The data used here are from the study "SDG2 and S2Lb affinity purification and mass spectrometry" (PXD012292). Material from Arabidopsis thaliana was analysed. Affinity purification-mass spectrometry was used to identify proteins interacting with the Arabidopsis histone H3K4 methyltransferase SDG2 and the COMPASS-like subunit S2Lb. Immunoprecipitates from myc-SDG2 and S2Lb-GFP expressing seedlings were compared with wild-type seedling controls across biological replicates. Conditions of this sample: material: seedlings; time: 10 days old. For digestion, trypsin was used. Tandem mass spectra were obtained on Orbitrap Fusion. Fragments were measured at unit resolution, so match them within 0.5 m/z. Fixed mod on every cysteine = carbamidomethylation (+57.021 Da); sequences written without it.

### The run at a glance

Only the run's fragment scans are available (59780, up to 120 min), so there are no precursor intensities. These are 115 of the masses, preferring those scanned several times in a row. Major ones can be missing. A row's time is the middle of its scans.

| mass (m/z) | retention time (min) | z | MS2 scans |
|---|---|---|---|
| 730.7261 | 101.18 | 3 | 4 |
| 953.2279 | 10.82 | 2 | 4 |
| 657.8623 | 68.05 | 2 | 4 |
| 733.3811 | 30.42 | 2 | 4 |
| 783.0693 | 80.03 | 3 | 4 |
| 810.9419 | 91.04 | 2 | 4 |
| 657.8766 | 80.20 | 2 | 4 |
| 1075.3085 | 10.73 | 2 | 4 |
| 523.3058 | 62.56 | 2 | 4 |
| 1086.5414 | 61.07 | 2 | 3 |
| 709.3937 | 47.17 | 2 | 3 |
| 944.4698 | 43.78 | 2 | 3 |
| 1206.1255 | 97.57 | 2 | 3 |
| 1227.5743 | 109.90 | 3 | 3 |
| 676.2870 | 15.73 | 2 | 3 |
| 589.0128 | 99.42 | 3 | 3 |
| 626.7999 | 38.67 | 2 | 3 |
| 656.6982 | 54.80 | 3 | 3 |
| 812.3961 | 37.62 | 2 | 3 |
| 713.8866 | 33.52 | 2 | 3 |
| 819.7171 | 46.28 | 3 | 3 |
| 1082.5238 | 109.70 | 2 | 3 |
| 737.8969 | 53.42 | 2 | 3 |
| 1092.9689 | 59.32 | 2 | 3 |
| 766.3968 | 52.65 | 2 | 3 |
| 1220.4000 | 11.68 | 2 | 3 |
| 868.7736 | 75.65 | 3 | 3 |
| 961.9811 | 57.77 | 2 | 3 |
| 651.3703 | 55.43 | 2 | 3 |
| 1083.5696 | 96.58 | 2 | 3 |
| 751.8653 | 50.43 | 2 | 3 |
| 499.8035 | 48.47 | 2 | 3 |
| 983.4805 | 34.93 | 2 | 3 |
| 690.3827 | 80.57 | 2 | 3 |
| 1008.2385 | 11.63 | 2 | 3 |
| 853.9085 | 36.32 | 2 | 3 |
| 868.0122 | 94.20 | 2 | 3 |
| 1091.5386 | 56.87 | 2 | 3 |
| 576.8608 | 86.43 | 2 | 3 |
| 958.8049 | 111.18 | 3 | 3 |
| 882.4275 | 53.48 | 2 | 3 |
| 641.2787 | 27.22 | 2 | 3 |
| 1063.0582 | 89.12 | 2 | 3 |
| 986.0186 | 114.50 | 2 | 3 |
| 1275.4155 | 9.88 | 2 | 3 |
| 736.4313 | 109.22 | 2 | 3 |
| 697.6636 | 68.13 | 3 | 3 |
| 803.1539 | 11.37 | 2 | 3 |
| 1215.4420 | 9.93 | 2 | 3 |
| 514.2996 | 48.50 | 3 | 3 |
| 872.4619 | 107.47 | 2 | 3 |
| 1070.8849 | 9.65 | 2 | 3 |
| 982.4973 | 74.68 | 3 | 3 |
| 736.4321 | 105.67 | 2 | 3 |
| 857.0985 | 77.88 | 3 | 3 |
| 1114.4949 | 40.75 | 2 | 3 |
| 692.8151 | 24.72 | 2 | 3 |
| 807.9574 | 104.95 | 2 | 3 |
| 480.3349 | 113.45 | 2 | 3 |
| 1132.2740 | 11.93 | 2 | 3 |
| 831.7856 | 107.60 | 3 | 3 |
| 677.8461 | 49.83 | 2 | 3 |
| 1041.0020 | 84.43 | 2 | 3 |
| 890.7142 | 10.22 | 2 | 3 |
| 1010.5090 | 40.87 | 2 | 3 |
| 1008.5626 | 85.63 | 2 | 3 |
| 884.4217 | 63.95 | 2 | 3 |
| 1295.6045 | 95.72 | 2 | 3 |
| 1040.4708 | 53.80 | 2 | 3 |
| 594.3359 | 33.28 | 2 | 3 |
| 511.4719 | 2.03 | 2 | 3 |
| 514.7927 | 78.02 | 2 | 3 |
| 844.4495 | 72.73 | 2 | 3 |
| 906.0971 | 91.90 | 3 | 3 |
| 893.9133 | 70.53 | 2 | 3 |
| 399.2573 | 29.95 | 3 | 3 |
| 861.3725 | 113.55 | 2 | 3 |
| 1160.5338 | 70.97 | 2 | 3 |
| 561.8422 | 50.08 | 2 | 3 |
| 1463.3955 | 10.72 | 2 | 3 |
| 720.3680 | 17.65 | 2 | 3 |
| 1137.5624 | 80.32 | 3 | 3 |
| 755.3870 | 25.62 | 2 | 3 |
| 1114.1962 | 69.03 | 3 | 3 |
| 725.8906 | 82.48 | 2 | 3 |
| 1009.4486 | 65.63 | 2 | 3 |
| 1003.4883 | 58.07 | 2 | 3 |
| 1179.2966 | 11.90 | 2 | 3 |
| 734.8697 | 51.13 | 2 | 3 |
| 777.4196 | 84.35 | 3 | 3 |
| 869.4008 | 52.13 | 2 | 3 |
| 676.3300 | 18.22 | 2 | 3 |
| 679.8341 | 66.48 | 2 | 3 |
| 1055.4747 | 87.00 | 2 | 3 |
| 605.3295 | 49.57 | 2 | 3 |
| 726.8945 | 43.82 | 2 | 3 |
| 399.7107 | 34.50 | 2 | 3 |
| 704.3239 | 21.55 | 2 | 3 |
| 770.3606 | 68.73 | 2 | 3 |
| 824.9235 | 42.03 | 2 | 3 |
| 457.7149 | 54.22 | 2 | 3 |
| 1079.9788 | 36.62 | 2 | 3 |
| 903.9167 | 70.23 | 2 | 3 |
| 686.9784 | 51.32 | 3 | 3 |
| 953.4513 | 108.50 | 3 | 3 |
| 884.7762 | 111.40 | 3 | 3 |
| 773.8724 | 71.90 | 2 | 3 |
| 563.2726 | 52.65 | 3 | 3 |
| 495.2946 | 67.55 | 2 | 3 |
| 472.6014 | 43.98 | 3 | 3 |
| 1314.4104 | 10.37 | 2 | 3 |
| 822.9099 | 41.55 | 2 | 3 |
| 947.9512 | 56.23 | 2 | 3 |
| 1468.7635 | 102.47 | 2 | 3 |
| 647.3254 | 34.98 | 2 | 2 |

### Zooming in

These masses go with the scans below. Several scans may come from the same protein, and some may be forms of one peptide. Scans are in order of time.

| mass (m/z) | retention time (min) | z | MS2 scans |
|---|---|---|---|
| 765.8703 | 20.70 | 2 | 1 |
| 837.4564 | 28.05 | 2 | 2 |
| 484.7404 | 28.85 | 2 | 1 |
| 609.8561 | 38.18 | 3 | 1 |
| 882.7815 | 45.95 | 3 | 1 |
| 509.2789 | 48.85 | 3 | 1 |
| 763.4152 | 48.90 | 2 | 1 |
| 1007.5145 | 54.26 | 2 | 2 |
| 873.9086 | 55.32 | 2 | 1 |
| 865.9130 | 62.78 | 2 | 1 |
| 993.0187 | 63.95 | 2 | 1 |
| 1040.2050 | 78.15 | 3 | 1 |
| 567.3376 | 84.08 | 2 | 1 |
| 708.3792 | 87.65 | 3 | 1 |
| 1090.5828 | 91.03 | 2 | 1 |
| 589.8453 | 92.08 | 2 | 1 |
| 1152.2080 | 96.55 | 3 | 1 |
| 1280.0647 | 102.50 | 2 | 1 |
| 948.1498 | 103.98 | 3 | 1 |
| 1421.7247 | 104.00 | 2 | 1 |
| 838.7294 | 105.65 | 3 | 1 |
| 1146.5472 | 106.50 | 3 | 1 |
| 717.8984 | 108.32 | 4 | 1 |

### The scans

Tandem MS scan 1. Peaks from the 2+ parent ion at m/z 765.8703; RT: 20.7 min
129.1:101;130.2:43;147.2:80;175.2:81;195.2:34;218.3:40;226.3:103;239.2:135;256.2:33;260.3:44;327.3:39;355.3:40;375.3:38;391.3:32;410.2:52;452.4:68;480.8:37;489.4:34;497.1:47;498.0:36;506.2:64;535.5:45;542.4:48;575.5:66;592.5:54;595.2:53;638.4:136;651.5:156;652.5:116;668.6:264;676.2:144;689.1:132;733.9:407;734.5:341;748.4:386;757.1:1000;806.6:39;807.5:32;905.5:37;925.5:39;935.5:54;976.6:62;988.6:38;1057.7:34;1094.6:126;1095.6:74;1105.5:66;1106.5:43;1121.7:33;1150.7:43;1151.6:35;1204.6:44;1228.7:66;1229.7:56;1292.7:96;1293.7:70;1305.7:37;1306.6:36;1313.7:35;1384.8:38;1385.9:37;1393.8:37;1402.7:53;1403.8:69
Sequence: KPTVEYSSEEYAK (prob. 99%)
From: Tropinone reductase homolog At5g06060 (At5g06060, Q9LHT0)
Fragment ions:
y1-H2O+ 129.1
y1+ 147.2
y2+ 218.3
b2+ 226.3
b3+ 327.3
precursor-H2O++ 757.1
y8+ 976.6
y9+ 1105.5
y9+ isotope 1106.5
b10+ 1150.7
b10+ isotope 1151.6
y10+ 1204.6
y11+ 1305.7
y11+ isotope 1306.6
b11+ 1313.7
y12+ 1402.7

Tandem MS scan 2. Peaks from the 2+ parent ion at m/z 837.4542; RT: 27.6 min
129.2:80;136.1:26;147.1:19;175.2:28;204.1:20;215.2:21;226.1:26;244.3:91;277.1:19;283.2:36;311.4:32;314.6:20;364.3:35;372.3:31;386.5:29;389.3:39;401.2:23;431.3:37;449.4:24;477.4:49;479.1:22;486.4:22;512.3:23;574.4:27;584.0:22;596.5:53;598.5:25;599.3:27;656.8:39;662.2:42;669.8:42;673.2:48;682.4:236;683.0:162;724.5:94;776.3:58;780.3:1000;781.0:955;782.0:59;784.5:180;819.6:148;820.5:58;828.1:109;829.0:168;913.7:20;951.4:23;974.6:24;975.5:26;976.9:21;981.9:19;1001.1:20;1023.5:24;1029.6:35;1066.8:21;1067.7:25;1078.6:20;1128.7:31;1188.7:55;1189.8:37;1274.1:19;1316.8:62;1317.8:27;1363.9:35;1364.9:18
Sequence: FYPAEDVKKPLPNR (prob. 99%)
From: Large ribosomal subunit protein eL6x (RPL6C, Q9C9C5) (or a close relative)
Fragment ions:
imm(Y) 136.1
y1+ 175.2
a2+ 283.2
b4+ 479.1
y5+ 596.5
y10++ 598.5
y12++ 682.4
y6+ 724.5
precursor-H2O++ 828.1
y9+ 1066.8
b9+ 1078.6
y12+ 1363.9
y12+ isotope 1364.9

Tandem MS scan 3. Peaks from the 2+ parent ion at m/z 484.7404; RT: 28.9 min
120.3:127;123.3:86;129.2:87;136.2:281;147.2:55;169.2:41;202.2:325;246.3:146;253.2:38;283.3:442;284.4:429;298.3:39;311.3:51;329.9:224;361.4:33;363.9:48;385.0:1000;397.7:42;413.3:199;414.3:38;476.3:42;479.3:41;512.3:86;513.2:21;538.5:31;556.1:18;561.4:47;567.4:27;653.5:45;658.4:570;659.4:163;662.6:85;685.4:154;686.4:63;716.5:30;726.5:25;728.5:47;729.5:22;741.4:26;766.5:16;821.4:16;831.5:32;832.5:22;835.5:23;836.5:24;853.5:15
Against scan 2, the neutral mass is about 705.43 Da lighter. Recurring here: scan 2's b4+. Shifted by that mass, divided by the ion's charge: that scan's y9+ to 361.4 (y3+ here), y12+ to 658.4 (y6+ here), y12++ to 329.9 (y6++ here).
Sequence: FYPAEDVK (prob. 99%)
From: Large ribosomal subunit protein eL6x (RPL6C, Q9C9C5) (or a close relative)
Fragment ions:
y1-H2O+ 129.2
imm(Y) 136.2
y1+ 147.2
y2+ 246.3
a2+ 283.3
b2+ 311.3
y6++ 329.9
y3+ 361.4
b4+ 479.3
y5+ 561.4
y6+ 658.4
y6+ isotope 659.4

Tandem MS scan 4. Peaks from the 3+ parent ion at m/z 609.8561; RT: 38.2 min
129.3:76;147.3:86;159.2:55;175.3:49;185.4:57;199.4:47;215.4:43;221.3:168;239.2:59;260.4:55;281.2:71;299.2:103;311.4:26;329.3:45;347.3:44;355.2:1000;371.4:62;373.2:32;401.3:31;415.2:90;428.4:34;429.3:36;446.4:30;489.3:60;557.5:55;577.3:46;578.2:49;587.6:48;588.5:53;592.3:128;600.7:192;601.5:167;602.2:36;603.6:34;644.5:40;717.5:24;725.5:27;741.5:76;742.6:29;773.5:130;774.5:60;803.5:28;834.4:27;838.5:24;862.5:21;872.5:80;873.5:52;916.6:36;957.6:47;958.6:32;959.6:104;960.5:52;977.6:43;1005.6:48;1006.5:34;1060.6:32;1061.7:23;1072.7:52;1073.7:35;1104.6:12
Sequence: no peptide assigned

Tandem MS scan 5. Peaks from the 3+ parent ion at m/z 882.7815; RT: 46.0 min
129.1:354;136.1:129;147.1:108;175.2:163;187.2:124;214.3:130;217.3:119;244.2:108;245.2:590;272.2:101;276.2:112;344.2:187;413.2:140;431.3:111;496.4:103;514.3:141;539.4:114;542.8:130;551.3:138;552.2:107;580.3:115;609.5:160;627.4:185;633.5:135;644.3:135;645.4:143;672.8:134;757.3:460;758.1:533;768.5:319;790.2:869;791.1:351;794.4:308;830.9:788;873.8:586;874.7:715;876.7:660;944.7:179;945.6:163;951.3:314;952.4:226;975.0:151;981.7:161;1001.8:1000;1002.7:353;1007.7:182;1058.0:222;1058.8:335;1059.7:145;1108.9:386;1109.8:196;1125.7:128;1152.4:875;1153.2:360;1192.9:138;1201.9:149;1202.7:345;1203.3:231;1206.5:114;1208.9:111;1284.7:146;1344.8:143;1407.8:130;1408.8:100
Sequence: DEVSTLTIVTDKPAQGTEKEDIEK (prob. 99%)
From: ASI1-immunoprecipitated protein 3 (AIPP3, Q8RXT5)
Fragment ions:
y1-H2O+ 129.1
y1+ 147.1
b2+ 245.2
y2+ 276.2
b3+ 344.2
b4-H2O+ 413.2
b4+ 431.3
y8++ 496.4
b5-H2O+ 514.3
b6-H2O+ 627.4
y5+ 633.5
b6+ 645.4
y12++ 672.8
y21+++ 768.5
y14++ 794.4
precursor-H2O+++ 876.7
y17++ 951.3
y18++ 1001.8
b19++ 1007.7
y19++ 1058.0
y20++ 1108.9
y21++ 1152.4
y22-H2O++ 1192.9
y22++ 1201.9
b12-H2O+ 1284.7
y12+ 1344.8

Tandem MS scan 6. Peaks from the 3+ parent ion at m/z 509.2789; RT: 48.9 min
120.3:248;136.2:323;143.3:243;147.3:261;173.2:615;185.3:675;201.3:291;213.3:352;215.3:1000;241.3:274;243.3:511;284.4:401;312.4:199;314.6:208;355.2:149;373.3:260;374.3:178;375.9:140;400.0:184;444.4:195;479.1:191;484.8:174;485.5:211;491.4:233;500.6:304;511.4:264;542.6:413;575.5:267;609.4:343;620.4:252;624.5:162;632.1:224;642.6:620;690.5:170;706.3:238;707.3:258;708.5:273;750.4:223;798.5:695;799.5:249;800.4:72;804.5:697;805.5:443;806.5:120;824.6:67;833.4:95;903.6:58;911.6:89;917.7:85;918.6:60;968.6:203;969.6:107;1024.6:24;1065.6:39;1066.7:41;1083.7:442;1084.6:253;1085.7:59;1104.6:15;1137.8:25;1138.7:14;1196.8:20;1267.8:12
Sequence: LESIDGISSLHNLK (prob. 99%)
From: Probable disease resistance protein At1g62630 (At1g62630, Q9SI85)
Fragment ions:
y1+ 147.3
a2+ 215.3
b2+ 243.3
y3+ 374.3
y7++ or y11+++ 400.0
y9++ 484.8
y4+ 511.4
y10++ 542.6
y5+ 624.5
y12++ 642.6
b13++ 690.5
y13++ 707.3
y7+ 798.5
y7+ isotope 799.5
y8+ 911.6
y9+ 968.6
y9+ isotope 969.6
y10-H2O+ 1065.6
y10-NH3+ 1066.7
y10+ 1083.7
y10+ isotope 1084.6
y11+ 1196.8

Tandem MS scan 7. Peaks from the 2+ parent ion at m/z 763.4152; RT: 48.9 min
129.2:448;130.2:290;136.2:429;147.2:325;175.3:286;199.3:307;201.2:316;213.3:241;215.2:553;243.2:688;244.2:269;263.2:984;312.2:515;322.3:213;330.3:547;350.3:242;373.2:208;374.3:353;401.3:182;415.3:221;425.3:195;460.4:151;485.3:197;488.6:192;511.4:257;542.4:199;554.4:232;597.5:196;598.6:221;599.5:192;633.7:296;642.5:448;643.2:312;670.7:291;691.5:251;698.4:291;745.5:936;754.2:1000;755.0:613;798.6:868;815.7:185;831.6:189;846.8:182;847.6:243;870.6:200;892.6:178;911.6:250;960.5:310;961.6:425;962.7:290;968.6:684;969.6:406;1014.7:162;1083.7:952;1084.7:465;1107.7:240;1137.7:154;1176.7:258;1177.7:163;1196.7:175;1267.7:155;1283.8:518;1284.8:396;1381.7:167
The same neutral mass as scan 6, at another charge and at about the same time. Recurring here: scan 6's y4+, y7+, y8+, y9+, y10+, y10++, y11+ and y12++.
Sequence: LESIDGISSLHNLK (prob. 98%)
From: Probable disease resistance protein At1g62630 (At1g62630, Q9SI85)
Fragment ions:
y1-H2O+ 129.2
y1+ 147.2
a2+ 215.2
b2+ 243.2
b3-H2O+ 312.2
b3+ 330.3
y3+ 374.3
a4+ 415.3
b4-H2O+ 425.3
y4+ 511.4
y10++ 542.4
y12++ 642.5
precursor-H2O++ 754.2
y7+ 798.6
y8+ 911.6
y9+ 968.6
y9+ isotope 969.6
y10+ 1083.7
y10+ isotope 1084.7
y11+ 1196.7
y12+ 1283.8
y12+ isotope 1284.8

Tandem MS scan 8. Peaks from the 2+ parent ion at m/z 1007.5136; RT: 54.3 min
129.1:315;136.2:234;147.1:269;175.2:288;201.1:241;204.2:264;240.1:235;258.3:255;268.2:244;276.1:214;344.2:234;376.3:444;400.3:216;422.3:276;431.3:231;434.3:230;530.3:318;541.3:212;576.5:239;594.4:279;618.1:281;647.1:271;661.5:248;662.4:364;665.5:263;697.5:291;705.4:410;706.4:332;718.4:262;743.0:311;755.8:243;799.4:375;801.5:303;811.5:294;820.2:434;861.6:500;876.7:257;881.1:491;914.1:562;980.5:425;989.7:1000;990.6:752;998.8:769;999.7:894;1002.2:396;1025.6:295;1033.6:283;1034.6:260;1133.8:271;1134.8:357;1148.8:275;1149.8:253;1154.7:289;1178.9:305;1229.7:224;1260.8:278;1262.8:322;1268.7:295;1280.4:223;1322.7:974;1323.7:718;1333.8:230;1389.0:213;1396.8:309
Sequence: IFDIEKDQTLNSSTFQK (prob. 99%)
From: 4-alpha-glucanotransferase DPE2 (DPE2, Q8RXD9)
Fragment ions:
y1-H2O+ 129.1
y1+ 147.1
y2-NH3+ 258.3
b3+ 376.3
y3+ 422.3
y6+ 697.5
a6+ 718.4
y7+ 811.5
y14++ 820.2
b7+ 861.6
b8+ 989.7
b8+ isotope 990.6
precursor-H2O++ 998.8
y9+ 1025.6
y11+ 1268.7
y12+ 1396.8

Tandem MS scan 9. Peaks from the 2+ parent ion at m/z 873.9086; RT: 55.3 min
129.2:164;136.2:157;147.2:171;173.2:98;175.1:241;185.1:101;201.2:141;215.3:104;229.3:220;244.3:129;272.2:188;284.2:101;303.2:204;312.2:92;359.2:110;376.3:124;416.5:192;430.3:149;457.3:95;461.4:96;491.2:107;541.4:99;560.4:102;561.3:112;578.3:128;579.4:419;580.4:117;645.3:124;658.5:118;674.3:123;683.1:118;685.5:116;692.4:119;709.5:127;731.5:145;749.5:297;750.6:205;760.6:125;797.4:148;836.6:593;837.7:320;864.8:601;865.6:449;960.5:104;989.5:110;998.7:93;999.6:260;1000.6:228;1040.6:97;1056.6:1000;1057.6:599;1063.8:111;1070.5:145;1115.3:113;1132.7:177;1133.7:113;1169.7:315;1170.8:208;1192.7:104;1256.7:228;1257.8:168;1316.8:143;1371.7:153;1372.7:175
Sequence: NNM[+15.9949]DSLGYSGIYIQR (prob. 99%)
From: Carbon catabolite repressor protein 4 homolog 4 (CCR4-4, A8MS41)
Fragment ions:
imm(Y) 136.2
y1+ 175.1
a2+ 201.2
b2+ 229.3
y2+ 303.2
b3-NH3+ 359.2
b3+ 376.3
y3+ 416.5
b4+ 491.2
b5-NH3+ 561.3
b5+ 578.3
y4+ 579.4
y4+ isotope 580.4
b6-NH3+ 674.3
y5+ 692.4
y6-H2O+ 731.5
y6+ 749.5
y7+ 836.6
y7+ isotope 837.7
precursor-H2O++ 864.8
y8+ 999.6
y9+ 1056.6
y9+ isotope 1057.6
y10+ 1169.7
y10+ isotope 1170.8
y11+ 1256.7
y11+ isotope 1257.8
y12+ 1371.7

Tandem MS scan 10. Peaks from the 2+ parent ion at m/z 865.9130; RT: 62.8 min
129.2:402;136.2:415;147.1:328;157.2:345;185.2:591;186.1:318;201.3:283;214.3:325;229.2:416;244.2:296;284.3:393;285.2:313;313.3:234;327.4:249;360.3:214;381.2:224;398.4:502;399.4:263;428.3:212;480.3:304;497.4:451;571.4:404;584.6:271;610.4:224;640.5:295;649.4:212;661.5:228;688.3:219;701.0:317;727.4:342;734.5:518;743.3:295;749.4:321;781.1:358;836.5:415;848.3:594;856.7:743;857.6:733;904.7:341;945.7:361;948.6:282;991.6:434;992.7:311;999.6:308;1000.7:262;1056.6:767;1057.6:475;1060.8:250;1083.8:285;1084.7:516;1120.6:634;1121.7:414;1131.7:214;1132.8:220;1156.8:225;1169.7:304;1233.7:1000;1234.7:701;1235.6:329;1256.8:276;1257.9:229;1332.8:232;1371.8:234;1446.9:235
Against scan 9, this peptide measures about 15.99 Da lighter. The peaks in common include that scan's b2+, y6+, y7+, y8+, y9+, y10+, y11+ and y12+. Shifted by that mass: scan 9's b3+ to 360.3.
Sequence: NNMDSLGYSGIYIQR (prob. 99%)
From: Carbon catabolite repressor protein 4 homolog 4 (CCR4-4, A8MS41)
Fragment ions:
imm(Y) 136.2
y1-H2O+ 157.2
a2+ 201.3
b2+ 229.2
b3+ 360.3
y3-H2O+ 398.4
y6+ 749.4
y7+ 836.5
precursor-H2O++ 856.7
y8+ 999.6
y9+ 1056.6
y9+ isotope 1057.6
y10+ 1169.7
y11+ 1256.8
y11+ isotope 1257.9
y12+ 1371.8

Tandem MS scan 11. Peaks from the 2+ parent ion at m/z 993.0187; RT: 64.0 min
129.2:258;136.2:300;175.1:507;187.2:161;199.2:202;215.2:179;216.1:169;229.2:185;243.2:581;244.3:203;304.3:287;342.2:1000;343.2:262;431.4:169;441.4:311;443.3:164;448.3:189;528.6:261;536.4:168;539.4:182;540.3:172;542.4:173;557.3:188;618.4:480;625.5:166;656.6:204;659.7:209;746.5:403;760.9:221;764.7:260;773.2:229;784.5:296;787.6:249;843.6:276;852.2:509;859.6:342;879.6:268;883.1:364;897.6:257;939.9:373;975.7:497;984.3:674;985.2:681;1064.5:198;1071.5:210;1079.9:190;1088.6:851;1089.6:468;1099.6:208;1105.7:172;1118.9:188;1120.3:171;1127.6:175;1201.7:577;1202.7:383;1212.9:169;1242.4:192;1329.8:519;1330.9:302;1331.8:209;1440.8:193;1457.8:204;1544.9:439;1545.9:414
Sequence: IEVVSQQINDLQSQVER (prob. 99%)
From: WPP domain-associated protein (WAP, O64584)
Fragment ions:
y1+ 175.1
a2+ 215.2
b2+ 243.2
y2+ 304.3
b3+ 342.2
b4+ 441.4
y5+ 618.4
b6+ or y11-H2O++ 656.6
y6+ 746.5
y13++ 773.2
b7+ 784.5
y7+ 859.6
b8-H2O+ 879.6
b8+ 897.6
precursor-H2O++ 984.3
y9-NH3+ 1071.5
y9+ 1088.6
y9+ isotope 1089.6
y10+ 1201.7
y10+ isotope 1202.7
y11+ 1329.8
y11+ isotope 1330.9
y12-NH3+ 1440.8
y12+ 1457.8
y13+ 1544.9
y13+ isotope 1545.9

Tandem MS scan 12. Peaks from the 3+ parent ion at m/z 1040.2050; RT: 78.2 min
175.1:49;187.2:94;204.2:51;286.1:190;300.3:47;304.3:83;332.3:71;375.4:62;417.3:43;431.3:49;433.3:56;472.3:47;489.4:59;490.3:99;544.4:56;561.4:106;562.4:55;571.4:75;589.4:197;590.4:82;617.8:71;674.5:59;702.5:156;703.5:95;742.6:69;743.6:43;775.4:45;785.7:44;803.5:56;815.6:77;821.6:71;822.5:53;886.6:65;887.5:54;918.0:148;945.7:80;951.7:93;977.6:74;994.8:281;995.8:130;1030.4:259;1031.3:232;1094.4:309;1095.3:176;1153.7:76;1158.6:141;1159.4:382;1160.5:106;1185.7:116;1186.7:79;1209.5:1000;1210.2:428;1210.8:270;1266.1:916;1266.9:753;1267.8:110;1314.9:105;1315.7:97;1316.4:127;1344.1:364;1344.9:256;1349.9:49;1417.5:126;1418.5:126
Sequence: GEVFGVITEQASTSAFEERPLQPTIVGQK (prob. 99%)
From: Probable disease resistance protein At1g62630 (At1g62630, Q9SI85)
Fragment ions:
b2+ 187.2
b3+ 286.1
y3+ 332.3
y4+ 431.3
b4+ 433.3
b5-H2O+ 472.3
b5+ 490.3
y5+ 544.4
a6+ 561.4
b6-H2O+ 571.4
b6+ 589.4
b6+ isotope 590.4
b7+ 702.5
y7+ 742.6
y7+ isotope 743.6
b8+ 803.5
y14++ 821.6
y26+++ 945.7
y18++ 994.8
y19++ 1030.4
y20++ 1094.4
y21++ 1158.6
y22++ 1209.5
y23++ 1266.1
y25++ 1344.1
y26++ 1417.5

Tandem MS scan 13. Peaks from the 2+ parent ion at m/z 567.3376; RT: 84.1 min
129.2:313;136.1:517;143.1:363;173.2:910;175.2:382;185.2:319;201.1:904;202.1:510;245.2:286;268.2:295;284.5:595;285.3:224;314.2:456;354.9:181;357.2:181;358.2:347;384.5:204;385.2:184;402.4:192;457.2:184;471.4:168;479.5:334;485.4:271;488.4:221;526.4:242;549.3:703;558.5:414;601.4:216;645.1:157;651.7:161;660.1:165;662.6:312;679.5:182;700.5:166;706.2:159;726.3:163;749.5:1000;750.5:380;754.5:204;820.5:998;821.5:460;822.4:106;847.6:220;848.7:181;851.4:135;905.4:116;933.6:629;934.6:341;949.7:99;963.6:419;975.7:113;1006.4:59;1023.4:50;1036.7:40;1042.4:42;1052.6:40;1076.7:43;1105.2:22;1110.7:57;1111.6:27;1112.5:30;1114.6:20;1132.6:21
Sequence: SLLASLFLNR (prob. 99%)
From: Tetratricopeptide repeat (TPR)-like superfamily protein (TPR9, A0A1P8APV0)
Fragment ions:
a2+ 173.2
y1+ 175.2
b2+ 201.1
b3+ 314.2
b4+ or y3-NH3+ 385.2
y3+ 402.4
y4+ 549.3
precursor-H2O++ 558.5
y5+ 662.6
y6+ 749.5
y6+ isotope 750.5
y7+ 820.5
y7+ isotope 821.5
y8+ 933.6
y8+ isotope 934.6

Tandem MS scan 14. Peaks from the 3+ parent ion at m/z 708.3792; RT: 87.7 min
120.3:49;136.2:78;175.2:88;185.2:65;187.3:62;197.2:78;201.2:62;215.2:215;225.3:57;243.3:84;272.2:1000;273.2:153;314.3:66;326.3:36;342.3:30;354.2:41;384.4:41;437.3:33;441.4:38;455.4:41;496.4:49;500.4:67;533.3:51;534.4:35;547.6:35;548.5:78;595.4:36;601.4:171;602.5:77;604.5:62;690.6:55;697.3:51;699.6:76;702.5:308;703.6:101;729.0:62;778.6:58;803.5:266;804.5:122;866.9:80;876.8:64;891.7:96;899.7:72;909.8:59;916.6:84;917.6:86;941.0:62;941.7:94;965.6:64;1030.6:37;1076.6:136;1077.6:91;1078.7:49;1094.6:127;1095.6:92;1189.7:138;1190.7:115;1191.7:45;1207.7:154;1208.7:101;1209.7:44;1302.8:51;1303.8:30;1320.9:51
Sequence: ELETLEHLEILTTTIDPR (prob. 99%)
From: Probable disease resistance protein At1g62630 (At1g62630, Q9SI85) (or a close relative)
Fragment ions:
y1+ 175.2
a2+ 215.2
b2-H2O+ 225.3
b2+ 243.3
y2+ 272.2
b3-H2O+ 354.2
b4-H2O+ 455.4
y4+ 500.4
b10-H2O++ 595.4
y5+ 601.4
y5+ isotope 602.5
b10++ 604.5
y6+ 702.5
y6+ isotope 703.6
y7+ 803.5
y7+ isotope 804.5
y15++ 876.8
y8-NH3+ 899.7
y8+ 916.6
b16-H2O++ 917.6
b8+ 965.6
b9-H2O+ 1076.6
b9-H2O+ isotope 1077.6
b9+ 1094.6
b9+ isotope 1095.6
b10-H2O+ 1189.7
b10-H2O+ isotope 1190.7
b10+ 1207.7
b10+ isotope 1208.7
b11-H2O+ 1302.8
b11-H2O+ isotope 1303.8
b11+ 1320.9

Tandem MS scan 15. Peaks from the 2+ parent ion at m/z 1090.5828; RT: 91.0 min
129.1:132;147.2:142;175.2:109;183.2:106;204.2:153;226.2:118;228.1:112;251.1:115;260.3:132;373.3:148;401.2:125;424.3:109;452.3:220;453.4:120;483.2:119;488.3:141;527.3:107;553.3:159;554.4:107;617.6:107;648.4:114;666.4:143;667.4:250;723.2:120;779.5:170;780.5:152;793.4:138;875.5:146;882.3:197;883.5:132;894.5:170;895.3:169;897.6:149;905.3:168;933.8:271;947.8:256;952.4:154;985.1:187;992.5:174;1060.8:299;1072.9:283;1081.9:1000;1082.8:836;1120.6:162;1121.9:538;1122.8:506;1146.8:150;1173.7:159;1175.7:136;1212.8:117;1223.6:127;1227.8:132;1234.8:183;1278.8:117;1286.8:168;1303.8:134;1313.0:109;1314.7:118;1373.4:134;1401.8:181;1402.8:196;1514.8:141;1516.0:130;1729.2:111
Sequence: SNIHTLLDLLNNSQEDLIK (prob. 99%)
From: DNA-directed RNA polymerase subunit alpha (rpoA, P56762)
Fragment ions:
y1-H2O+ 129.1
y1+ 147.2
y2+ 260.3
y3+ 373.3
a4+ 424.3
b4+ 452.3
y4+ 488.3
b5+ 553.3
b6-H2O+ 648.4
b6+ 666.4
b7+ 779.5
b8+ 894.5
y16++ 933.8
precursor-H2O++ 1081.9
b10+ 1120.6
y10+ 1173.7
b11+ 1234.8
y11+ 1286.8
y12+ 1401.8
y12+ isotope 1402.8
y13+ 1514.8
y13+ isotope 1516.0

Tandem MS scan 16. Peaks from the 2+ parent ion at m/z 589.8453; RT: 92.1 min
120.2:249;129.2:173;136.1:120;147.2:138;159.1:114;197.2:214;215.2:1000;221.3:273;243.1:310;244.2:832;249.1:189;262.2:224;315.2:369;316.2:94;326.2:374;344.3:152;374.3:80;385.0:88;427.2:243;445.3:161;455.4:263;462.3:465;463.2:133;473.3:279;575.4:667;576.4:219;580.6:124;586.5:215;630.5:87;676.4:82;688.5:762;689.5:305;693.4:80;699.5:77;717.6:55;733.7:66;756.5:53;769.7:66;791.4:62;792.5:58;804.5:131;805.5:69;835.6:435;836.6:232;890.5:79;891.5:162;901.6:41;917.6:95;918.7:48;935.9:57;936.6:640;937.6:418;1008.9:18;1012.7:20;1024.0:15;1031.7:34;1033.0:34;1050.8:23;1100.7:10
Sequence: ELTFLIFAPK (prob. 99%)
From: Probable disease resistance protein At1g62630 (At1g62630, Q9SI85) (or a close relative)
Fragment ions:
imm(F) 120.2
y1-H2O+ 129.2
y1+ 147.2
a2+ 215.2
b2+ 243.1
y2+ 244.2
y3+ 315.2
b3-H2O+ 326.2
b3+ 344.3
y4-NH3+ 445.3
y4+ 462.3
y4+ isotope 463.2
b4-H2O+ 473.3
y5+ 575.4
y5+ isotope 576.4
y6+ 688.5
y6+ isotope 689.5
b6-H2O+ 699.5
b6+ 717.6
y7+ 835.6
y7+ isotope 836.6
b8-H2O+ 917.6
y8+ 936.6
y8+ isotope 937.6
y9-H2O+ 1031.7

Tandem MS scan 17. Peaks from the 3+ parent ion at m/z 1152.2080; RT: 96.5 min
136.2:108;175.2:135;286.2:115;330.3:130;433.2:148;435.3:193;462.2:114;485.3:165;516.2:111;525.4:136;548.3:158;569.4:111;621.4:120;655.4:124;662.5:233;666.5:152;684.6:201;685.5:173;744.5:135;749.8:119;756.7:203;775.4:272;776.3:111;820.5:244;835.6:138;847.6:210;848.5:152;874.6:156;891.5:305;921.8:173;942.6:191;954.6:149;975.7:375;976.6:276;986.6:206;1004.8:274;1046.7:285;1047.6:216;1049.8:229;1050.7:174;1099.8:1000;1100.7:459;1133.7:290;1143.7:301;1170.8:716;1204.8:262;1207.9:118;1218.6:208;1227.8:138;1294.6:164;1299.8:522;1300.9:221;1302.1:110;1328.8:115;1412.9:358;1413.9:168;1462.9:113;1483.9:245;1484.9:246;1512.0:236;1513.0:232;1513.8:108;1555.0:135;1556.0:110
Sequence: AEATDVANAVLDGTDCVM[+15.9949]LSGETAAGAYPELAVR with an M+1 precursor (prob. 50%)
From: Pyruvate kinase (AXX17_At5g55530, A0A178UH02), if the peptide is right
Fragment ions:
imm(Y) 136.2
y1+ 175.2
b6-H2O+ or y5-H2O+ 569.4
y6-H2O+ 666.5
y6+ 684.6
a8+ 744.5
y7+ 847.6
b10+ 942.6
y9+ 975.7
y9+ isotope 976.6
y10+ 1046.7
y10+ isotope 1047.6
y11-H2O+ 1099.8
y11-H2O+ isotope 1100.7
y22-H2O++ 1133.7
b12+ 1170.8
b24++ 1204.8
y12+ 1218.6
b13+ 1227.8
b14+ 1328.8
y29++ 1483.9

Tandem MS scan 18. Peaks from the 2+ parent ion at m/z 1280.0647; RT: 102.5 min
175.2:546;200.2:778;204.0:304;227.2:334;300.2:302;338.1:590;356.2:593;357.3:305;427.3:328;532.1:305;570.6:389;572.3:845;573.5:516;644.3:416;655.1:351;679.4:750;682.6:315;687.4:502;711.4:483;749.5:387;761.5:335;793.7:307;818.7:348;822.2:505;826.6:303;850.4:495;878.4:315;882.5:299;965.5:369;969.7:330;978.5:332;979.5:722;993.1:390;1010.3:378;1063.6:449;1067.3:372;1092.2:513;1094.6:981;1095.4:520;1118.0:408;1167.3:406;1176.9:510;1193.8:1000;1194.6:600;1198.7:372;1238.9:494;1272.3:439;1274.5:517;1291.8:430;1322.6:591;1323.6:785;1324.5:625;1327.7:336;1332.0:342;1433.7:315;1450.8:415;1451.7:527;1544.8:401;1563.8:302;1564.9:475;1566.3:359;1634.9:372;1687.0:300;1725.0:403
Sequence: NLQADFFCLQEVDEYDSFYR (prob. 99%)
From: Carbon catabolite repressor protein 4 homolog 4 (CCR4-4, A8MS41)
Fragment ions:
y1+ 175.2
a2+ 200.2
y2+ 338.1
b3+ 356.2
b4+ 427.3
y4+ 572.3
y5+ 687.4
y6+ 850.4
b8-H2O+ 978.5
y7+ 979.5
y8+ 1094.6
y8+ isotope 1095.4
y10+ 1322.6
y11+ 1450.8
y12+ 1563.8

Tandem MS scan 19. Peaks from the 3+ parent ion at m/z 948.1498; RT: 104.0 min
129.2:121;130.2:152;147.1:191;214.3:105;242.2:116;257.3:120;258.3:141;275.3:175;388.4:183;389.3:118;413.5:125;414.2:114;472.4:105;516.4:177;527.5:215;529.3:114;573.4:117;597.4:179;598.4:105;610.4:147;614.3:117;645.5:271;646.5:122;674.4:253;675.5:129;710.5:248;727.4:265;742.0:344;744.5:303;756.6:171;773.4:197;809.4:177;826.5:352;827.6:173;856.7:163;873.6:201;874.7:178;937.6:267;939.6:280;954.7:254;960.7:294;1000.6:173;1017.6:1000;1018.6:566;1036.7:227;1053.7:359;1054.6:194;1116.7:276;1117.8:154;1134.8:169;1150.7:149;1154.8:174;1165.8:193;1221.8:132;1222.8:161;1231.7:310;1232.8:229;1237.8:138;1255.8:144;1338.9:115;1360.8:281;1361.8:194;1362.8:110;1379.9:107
Sequence: QLGADEIVQVTTNLEDVGSEVEQIQK (prob. 99%)
From: Sorbitol dehydrogenase (SDH, Q9FJ95)
Fragment ions:
y1-H2O+ 129.2
y1-NH3+ 130.2
y1+ 147.1
a2+ 214.3
b2+ 242.2
y2-H2O+ 257.3
y2-NH3+ 258.3
y2+ 275.3
y3+ 388.4
y4+ 516.4
b6-NH3+ 597.4
b6+ 614.3
y5+ 645.5
y5+ isotope 646.5
b7+ 727.4
b14++ 742.0
y6+ 744.5
b8+ 826.5
b8+ isotope 827.6
y7+ 873.6
b9-NH3+ 937.6
b9+ 954.7
y8+ 960.7
y9+ 1017.6
y9+ isotope 1018.6
b10+ 1053.7
b10+ isotope 1054.6
y10+ 1116.7
y10+ isotope 1117.8
b11+ 1154.8
y11+ 1231.7
y11+ isotope 1232.8
b12+ 1255.8
y12+ 1360.8
y12+ isotope 1361.8

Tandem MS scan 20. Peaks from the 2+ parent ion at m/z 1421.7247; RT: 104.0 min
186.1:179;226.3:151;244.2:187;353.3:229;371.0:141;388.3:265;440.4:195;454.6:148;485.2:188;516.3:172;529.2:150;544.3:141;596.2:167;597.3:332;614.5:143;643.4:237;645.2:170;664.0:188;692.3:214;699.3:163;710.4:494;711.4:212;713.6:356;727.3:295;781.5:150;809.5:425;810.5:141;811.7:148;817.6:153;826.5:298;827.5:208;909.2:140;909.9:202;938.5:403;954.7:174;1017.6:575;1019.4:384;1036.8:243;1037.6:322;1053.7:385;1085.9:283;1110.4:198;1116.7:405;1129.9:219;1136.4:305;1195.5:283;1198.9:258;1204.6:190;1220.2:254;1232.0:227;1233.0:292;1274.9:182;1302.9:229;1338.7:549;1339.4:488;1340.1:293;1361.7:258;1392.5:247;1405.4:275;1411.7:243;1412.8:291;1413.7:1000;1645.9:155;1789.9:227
The same neutral mass as scan 19, at another charge and at about the same time. The peaks in common include scan 19's b9+, b10+, y3+, y4+, y5+, y9+, y10+ and y11+.
Sequence: QLGADEIVQVTTNLEDVGSEVEQIQK (prob. 90%)
From: Sorbitol dehydrogenase (SDH, Q9FJ95)
Fragment ions:
b4-NH3+ 353.3
y3+ 388.3
b5+ 485.2
y4+ 516.3
b6-H2O+ 596.2
b6-NH3+ 597.3
b6+ 614.5
y5+ 645.2
b7-NH3+ 710.4
b7-NH3+ isotope 711.4
b7+ 727.3
b8-NH3+ 809.5
b8-NH3+ isotope 810.5
b8+ 826.5
b9+ 954.7
y9+ 1017.6
b10-NH3+ 1036.8
b10+ 1053.7
y10+ 1116.7
y11+ 1232.0
precursor-H2O++ 1412.8
precursor-NH3++ 1413.7
y16+ 1789.9

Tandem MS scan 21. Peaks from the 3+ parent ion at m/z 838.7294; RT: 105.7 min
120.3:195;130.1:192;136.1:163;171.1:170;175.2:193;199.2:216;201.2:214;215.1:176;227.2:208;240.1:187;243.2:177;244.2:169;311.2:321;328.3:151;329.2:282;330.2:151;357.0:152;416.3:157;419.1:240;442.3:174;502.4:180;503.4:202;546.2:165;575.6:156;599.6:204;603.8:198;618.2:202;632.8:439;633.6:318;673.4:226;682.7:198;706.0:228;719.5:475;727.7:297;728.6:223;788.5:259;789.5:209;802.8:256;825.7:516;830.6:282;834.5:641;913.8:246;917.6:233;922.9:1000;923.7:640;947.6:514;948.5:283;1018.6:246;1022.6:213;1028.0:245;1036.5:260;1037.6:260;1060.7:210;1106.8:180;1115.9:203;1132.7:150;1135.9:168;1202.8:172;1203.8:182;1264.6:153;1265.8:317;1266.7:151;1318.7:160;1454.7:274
Sequence: EDLIEHWICEEIIDGSEGIEK (prob. 99%)
From: Probable disease resistance protein At1g62630 (At1g62630, Q9SI85) (or a close relative)
Fragment ions:
y1-NH3+ 130.1
b2-H2O+ 227.2
y7+ 719.5
y8+ 834.5
y9+ 947.6
y9+ isotope 948.5
b8-H2O+ 1018.6
y17++ 1022.6
b8+ 1036.5
y10+ 1060.7
y19++ 1135.9
y12+ 1318.7
b11+ 1454.7

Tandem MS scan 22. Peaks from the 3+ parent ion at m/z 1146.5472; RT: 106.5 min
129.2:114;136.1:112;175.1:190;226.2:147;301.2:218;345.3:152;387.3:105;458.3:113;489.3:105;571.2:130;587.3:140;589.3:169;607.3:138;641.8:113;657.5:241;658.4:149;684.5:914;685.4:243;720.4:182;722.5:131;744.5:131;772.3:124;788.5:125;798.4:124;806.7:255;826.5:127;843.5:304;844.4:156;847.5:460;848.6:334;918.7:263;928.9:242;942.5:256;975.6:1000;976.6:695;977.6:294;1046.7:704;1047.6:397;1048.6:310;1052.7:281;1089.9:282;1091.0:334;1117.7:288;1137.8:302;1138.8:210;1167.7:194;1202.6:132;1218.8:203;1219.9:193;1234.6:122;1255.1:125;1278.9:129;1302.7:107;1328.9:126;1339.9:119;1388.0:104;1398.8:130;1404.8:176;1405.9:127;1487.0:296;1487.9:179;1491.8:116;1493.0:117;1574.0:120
Sequence: AEATDVANAVLDGTDCVMLSGETAAGAYPELAVR (prob. 99%)
From: Pyruvate kinase (AXX17_At5g55530, A0A178UH02)
Fragment ions:
imm(Y) 136.1
y1+ 175.1
y3+ 345.3
y4+ 458.3
b6+ or y5+ 587.3
y6+ 684.5
y6+ isotope 685.4
b8+ 772.3
b9-NH3+ 826.5
b9+ 843.5
b9+ isotope 844.4
y7+ 847.5
y8+ 918.7
b10+ 942.5
y9+ 975.6
y9+ isotope 976.6
y10+ 1046.7
y10+ isotope 1047.6
y11+ 1117.7
y12+ 1218.8
y12+ isotope 1219.9
y14+ 1404.8
y14+ isotope 1405.9
y15+ 1491.8
y15+ isotope 1493.0
b32-H2O++ 1574.0

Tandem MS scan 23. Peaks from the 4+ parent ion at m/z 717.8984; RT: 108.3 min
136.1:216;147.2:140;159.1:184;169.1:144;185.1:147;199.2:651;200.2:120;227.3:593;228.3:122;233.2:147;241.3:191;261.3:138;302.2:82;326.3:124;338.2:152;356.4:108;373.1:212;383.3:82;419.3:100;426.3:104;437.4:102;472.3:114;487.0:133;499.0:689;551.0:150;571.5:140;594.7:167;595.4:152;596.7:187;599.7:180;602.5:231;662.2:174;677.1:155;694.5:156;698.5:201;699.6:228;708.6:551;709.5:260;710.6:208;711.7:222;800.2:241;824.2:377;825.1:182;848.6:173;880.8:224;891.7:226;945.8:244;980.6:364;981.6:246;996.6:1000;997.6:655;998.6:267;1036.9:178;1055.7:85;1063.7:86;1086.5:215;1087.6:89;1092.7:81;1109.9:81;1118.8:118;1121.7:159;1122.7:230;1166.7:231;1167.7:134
Sequence: LLVDWAVDSGLHLVQLLPVNDTSVHK (prob. 99%)
From: 4-alpha-glucanotransferase DPE2 (DPE2, Q8RXD9)
Fragment ions:
y1+ 147.2
imm(W) 159.1
a2+ 199.2
b2+ 227.3
b3+ 326.3
y3+ 383.3
y9++ 499.0
y5+ 571.5
b6+ 698.5
b15++ 824.2
b16++ 880.8
y9+ 996.6
y9+ isotope 997.6
y19++ 1036.9
y20++ 1086.5
y10+ 1109.9
y21++ 1121.7

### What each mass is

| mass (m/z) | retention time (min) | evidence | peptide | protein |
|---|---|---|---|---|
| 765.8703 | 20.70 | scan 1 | KPTVEYSSEEYAK | At5g06060 |
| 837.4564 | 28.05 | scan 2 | FYPAEDVKKPLPNR | RPL6C (or a close relative) |
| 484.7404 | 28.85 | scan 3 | FYPAEDVK | RPL6C (or a close relative) |
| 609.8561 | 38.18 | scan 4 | unknown | - |
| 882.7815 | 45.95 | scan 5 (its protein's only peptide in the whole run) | DEVSTLTIVTDKPAQGTEKEDIEK | AIPP3 (rests on one peptide) |
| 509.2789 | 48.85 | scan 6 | LESIDGISSLHNLK | At1g62630 |
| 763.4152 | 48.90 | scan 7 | LESIDGISSLHNLK | At1g62630 |
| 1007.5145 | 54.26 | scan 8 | IFDIEKDQTLNSSTFQK | DPE2 |
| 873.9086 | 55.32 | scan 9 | NNM[+15.9949]DSLGYSGIYIQR | CCR4-4 |
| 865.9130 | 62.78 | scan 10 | NNMDSLGYSGIYIQR | CCR4-4 |
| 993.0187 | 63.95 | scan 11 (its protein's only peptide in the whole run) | IEVVSQQINDLQSQVER | WAP (rests on one peptide) |
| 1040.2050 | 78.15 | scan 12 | GEVFGVITEQASTSAFEERPLQPTIVGQK | At1g62630 |
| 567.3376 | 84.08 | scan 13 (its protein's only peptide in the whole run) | SLLASLFLNR | TPR9 (rests on one peptide) |
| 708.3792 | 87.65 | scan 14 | ELETLEHLEILTTTIDPR | At1g62630 (or a close relative) |
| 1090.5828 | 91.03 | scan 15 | SNIHTLLDLLNNSQEDLIK | rpoA |
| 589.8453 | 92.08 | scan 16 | ELTFLIFAPK | At1g62630 (or a close relative) |
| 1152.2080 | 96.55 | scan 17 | AEATDVANAVLDGTDCVM[+15.9949]LSGETAAGAYPELAVR with an M+1 precursor (only a guess) | Pyruvate kinase (A0A178UH02), if the peptide is right |
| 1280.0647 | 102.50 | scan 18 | NLQADFFCLQEVDEYDSFYR | CCR4-4 |
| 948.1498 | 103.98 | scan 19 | QLGADEIVQVTTNLEDVGSEVEQIQK | SDH |
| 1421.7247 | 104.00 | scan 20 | QLGADEIVQVTTNLEDVGSEVEQIQK | SDH |
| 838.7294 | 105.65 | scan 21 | EDLIEHWICEEIIDGSEGIEK | At1g62630 (or a close relative) |
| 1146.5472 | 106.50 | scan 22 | AEATDVANAVLDGTDCVMLSGETAAGAYPELAVR | Pyruvate kinase (A0A178UH02) |
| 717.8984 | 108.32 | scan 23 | LLVDWAVDSGLHLVQLLPVNDTSVHK | DPE2 |

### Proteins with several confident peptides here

- Scans 2 and 3: 2 peptides of Large ribosomal subunit protein eL6x (RPL6C, Q9C9C5). These scans cover residues 64-77 of its 233 residues. Each could also come from a close relative.
- Scans 6, 7, 12, 14, 16 and 21: 5 peptides of Probable disease resistance protein At1g62630 (At1g62630, Q9SI85). These scans cover residues 129-157, 423-443, 630-643, 661-678 and 756-765 of its 893 residues. 3 of the peptides could also come from a close relative.
- Scans 8 and 23: 2 peptides of 4-alpha-glucanotransferase DPE2 (DPE2, Q8RXD9). These scans cover residues 296-321 and 387-403 of its 955 residues.
- Scans 9, 10 and 18: 2 peptides of Carbon catabolite repressor protein 4 homolog 4 (CCR4-4, A8MS41). These scans cover residues 133-167 of its 417 residues.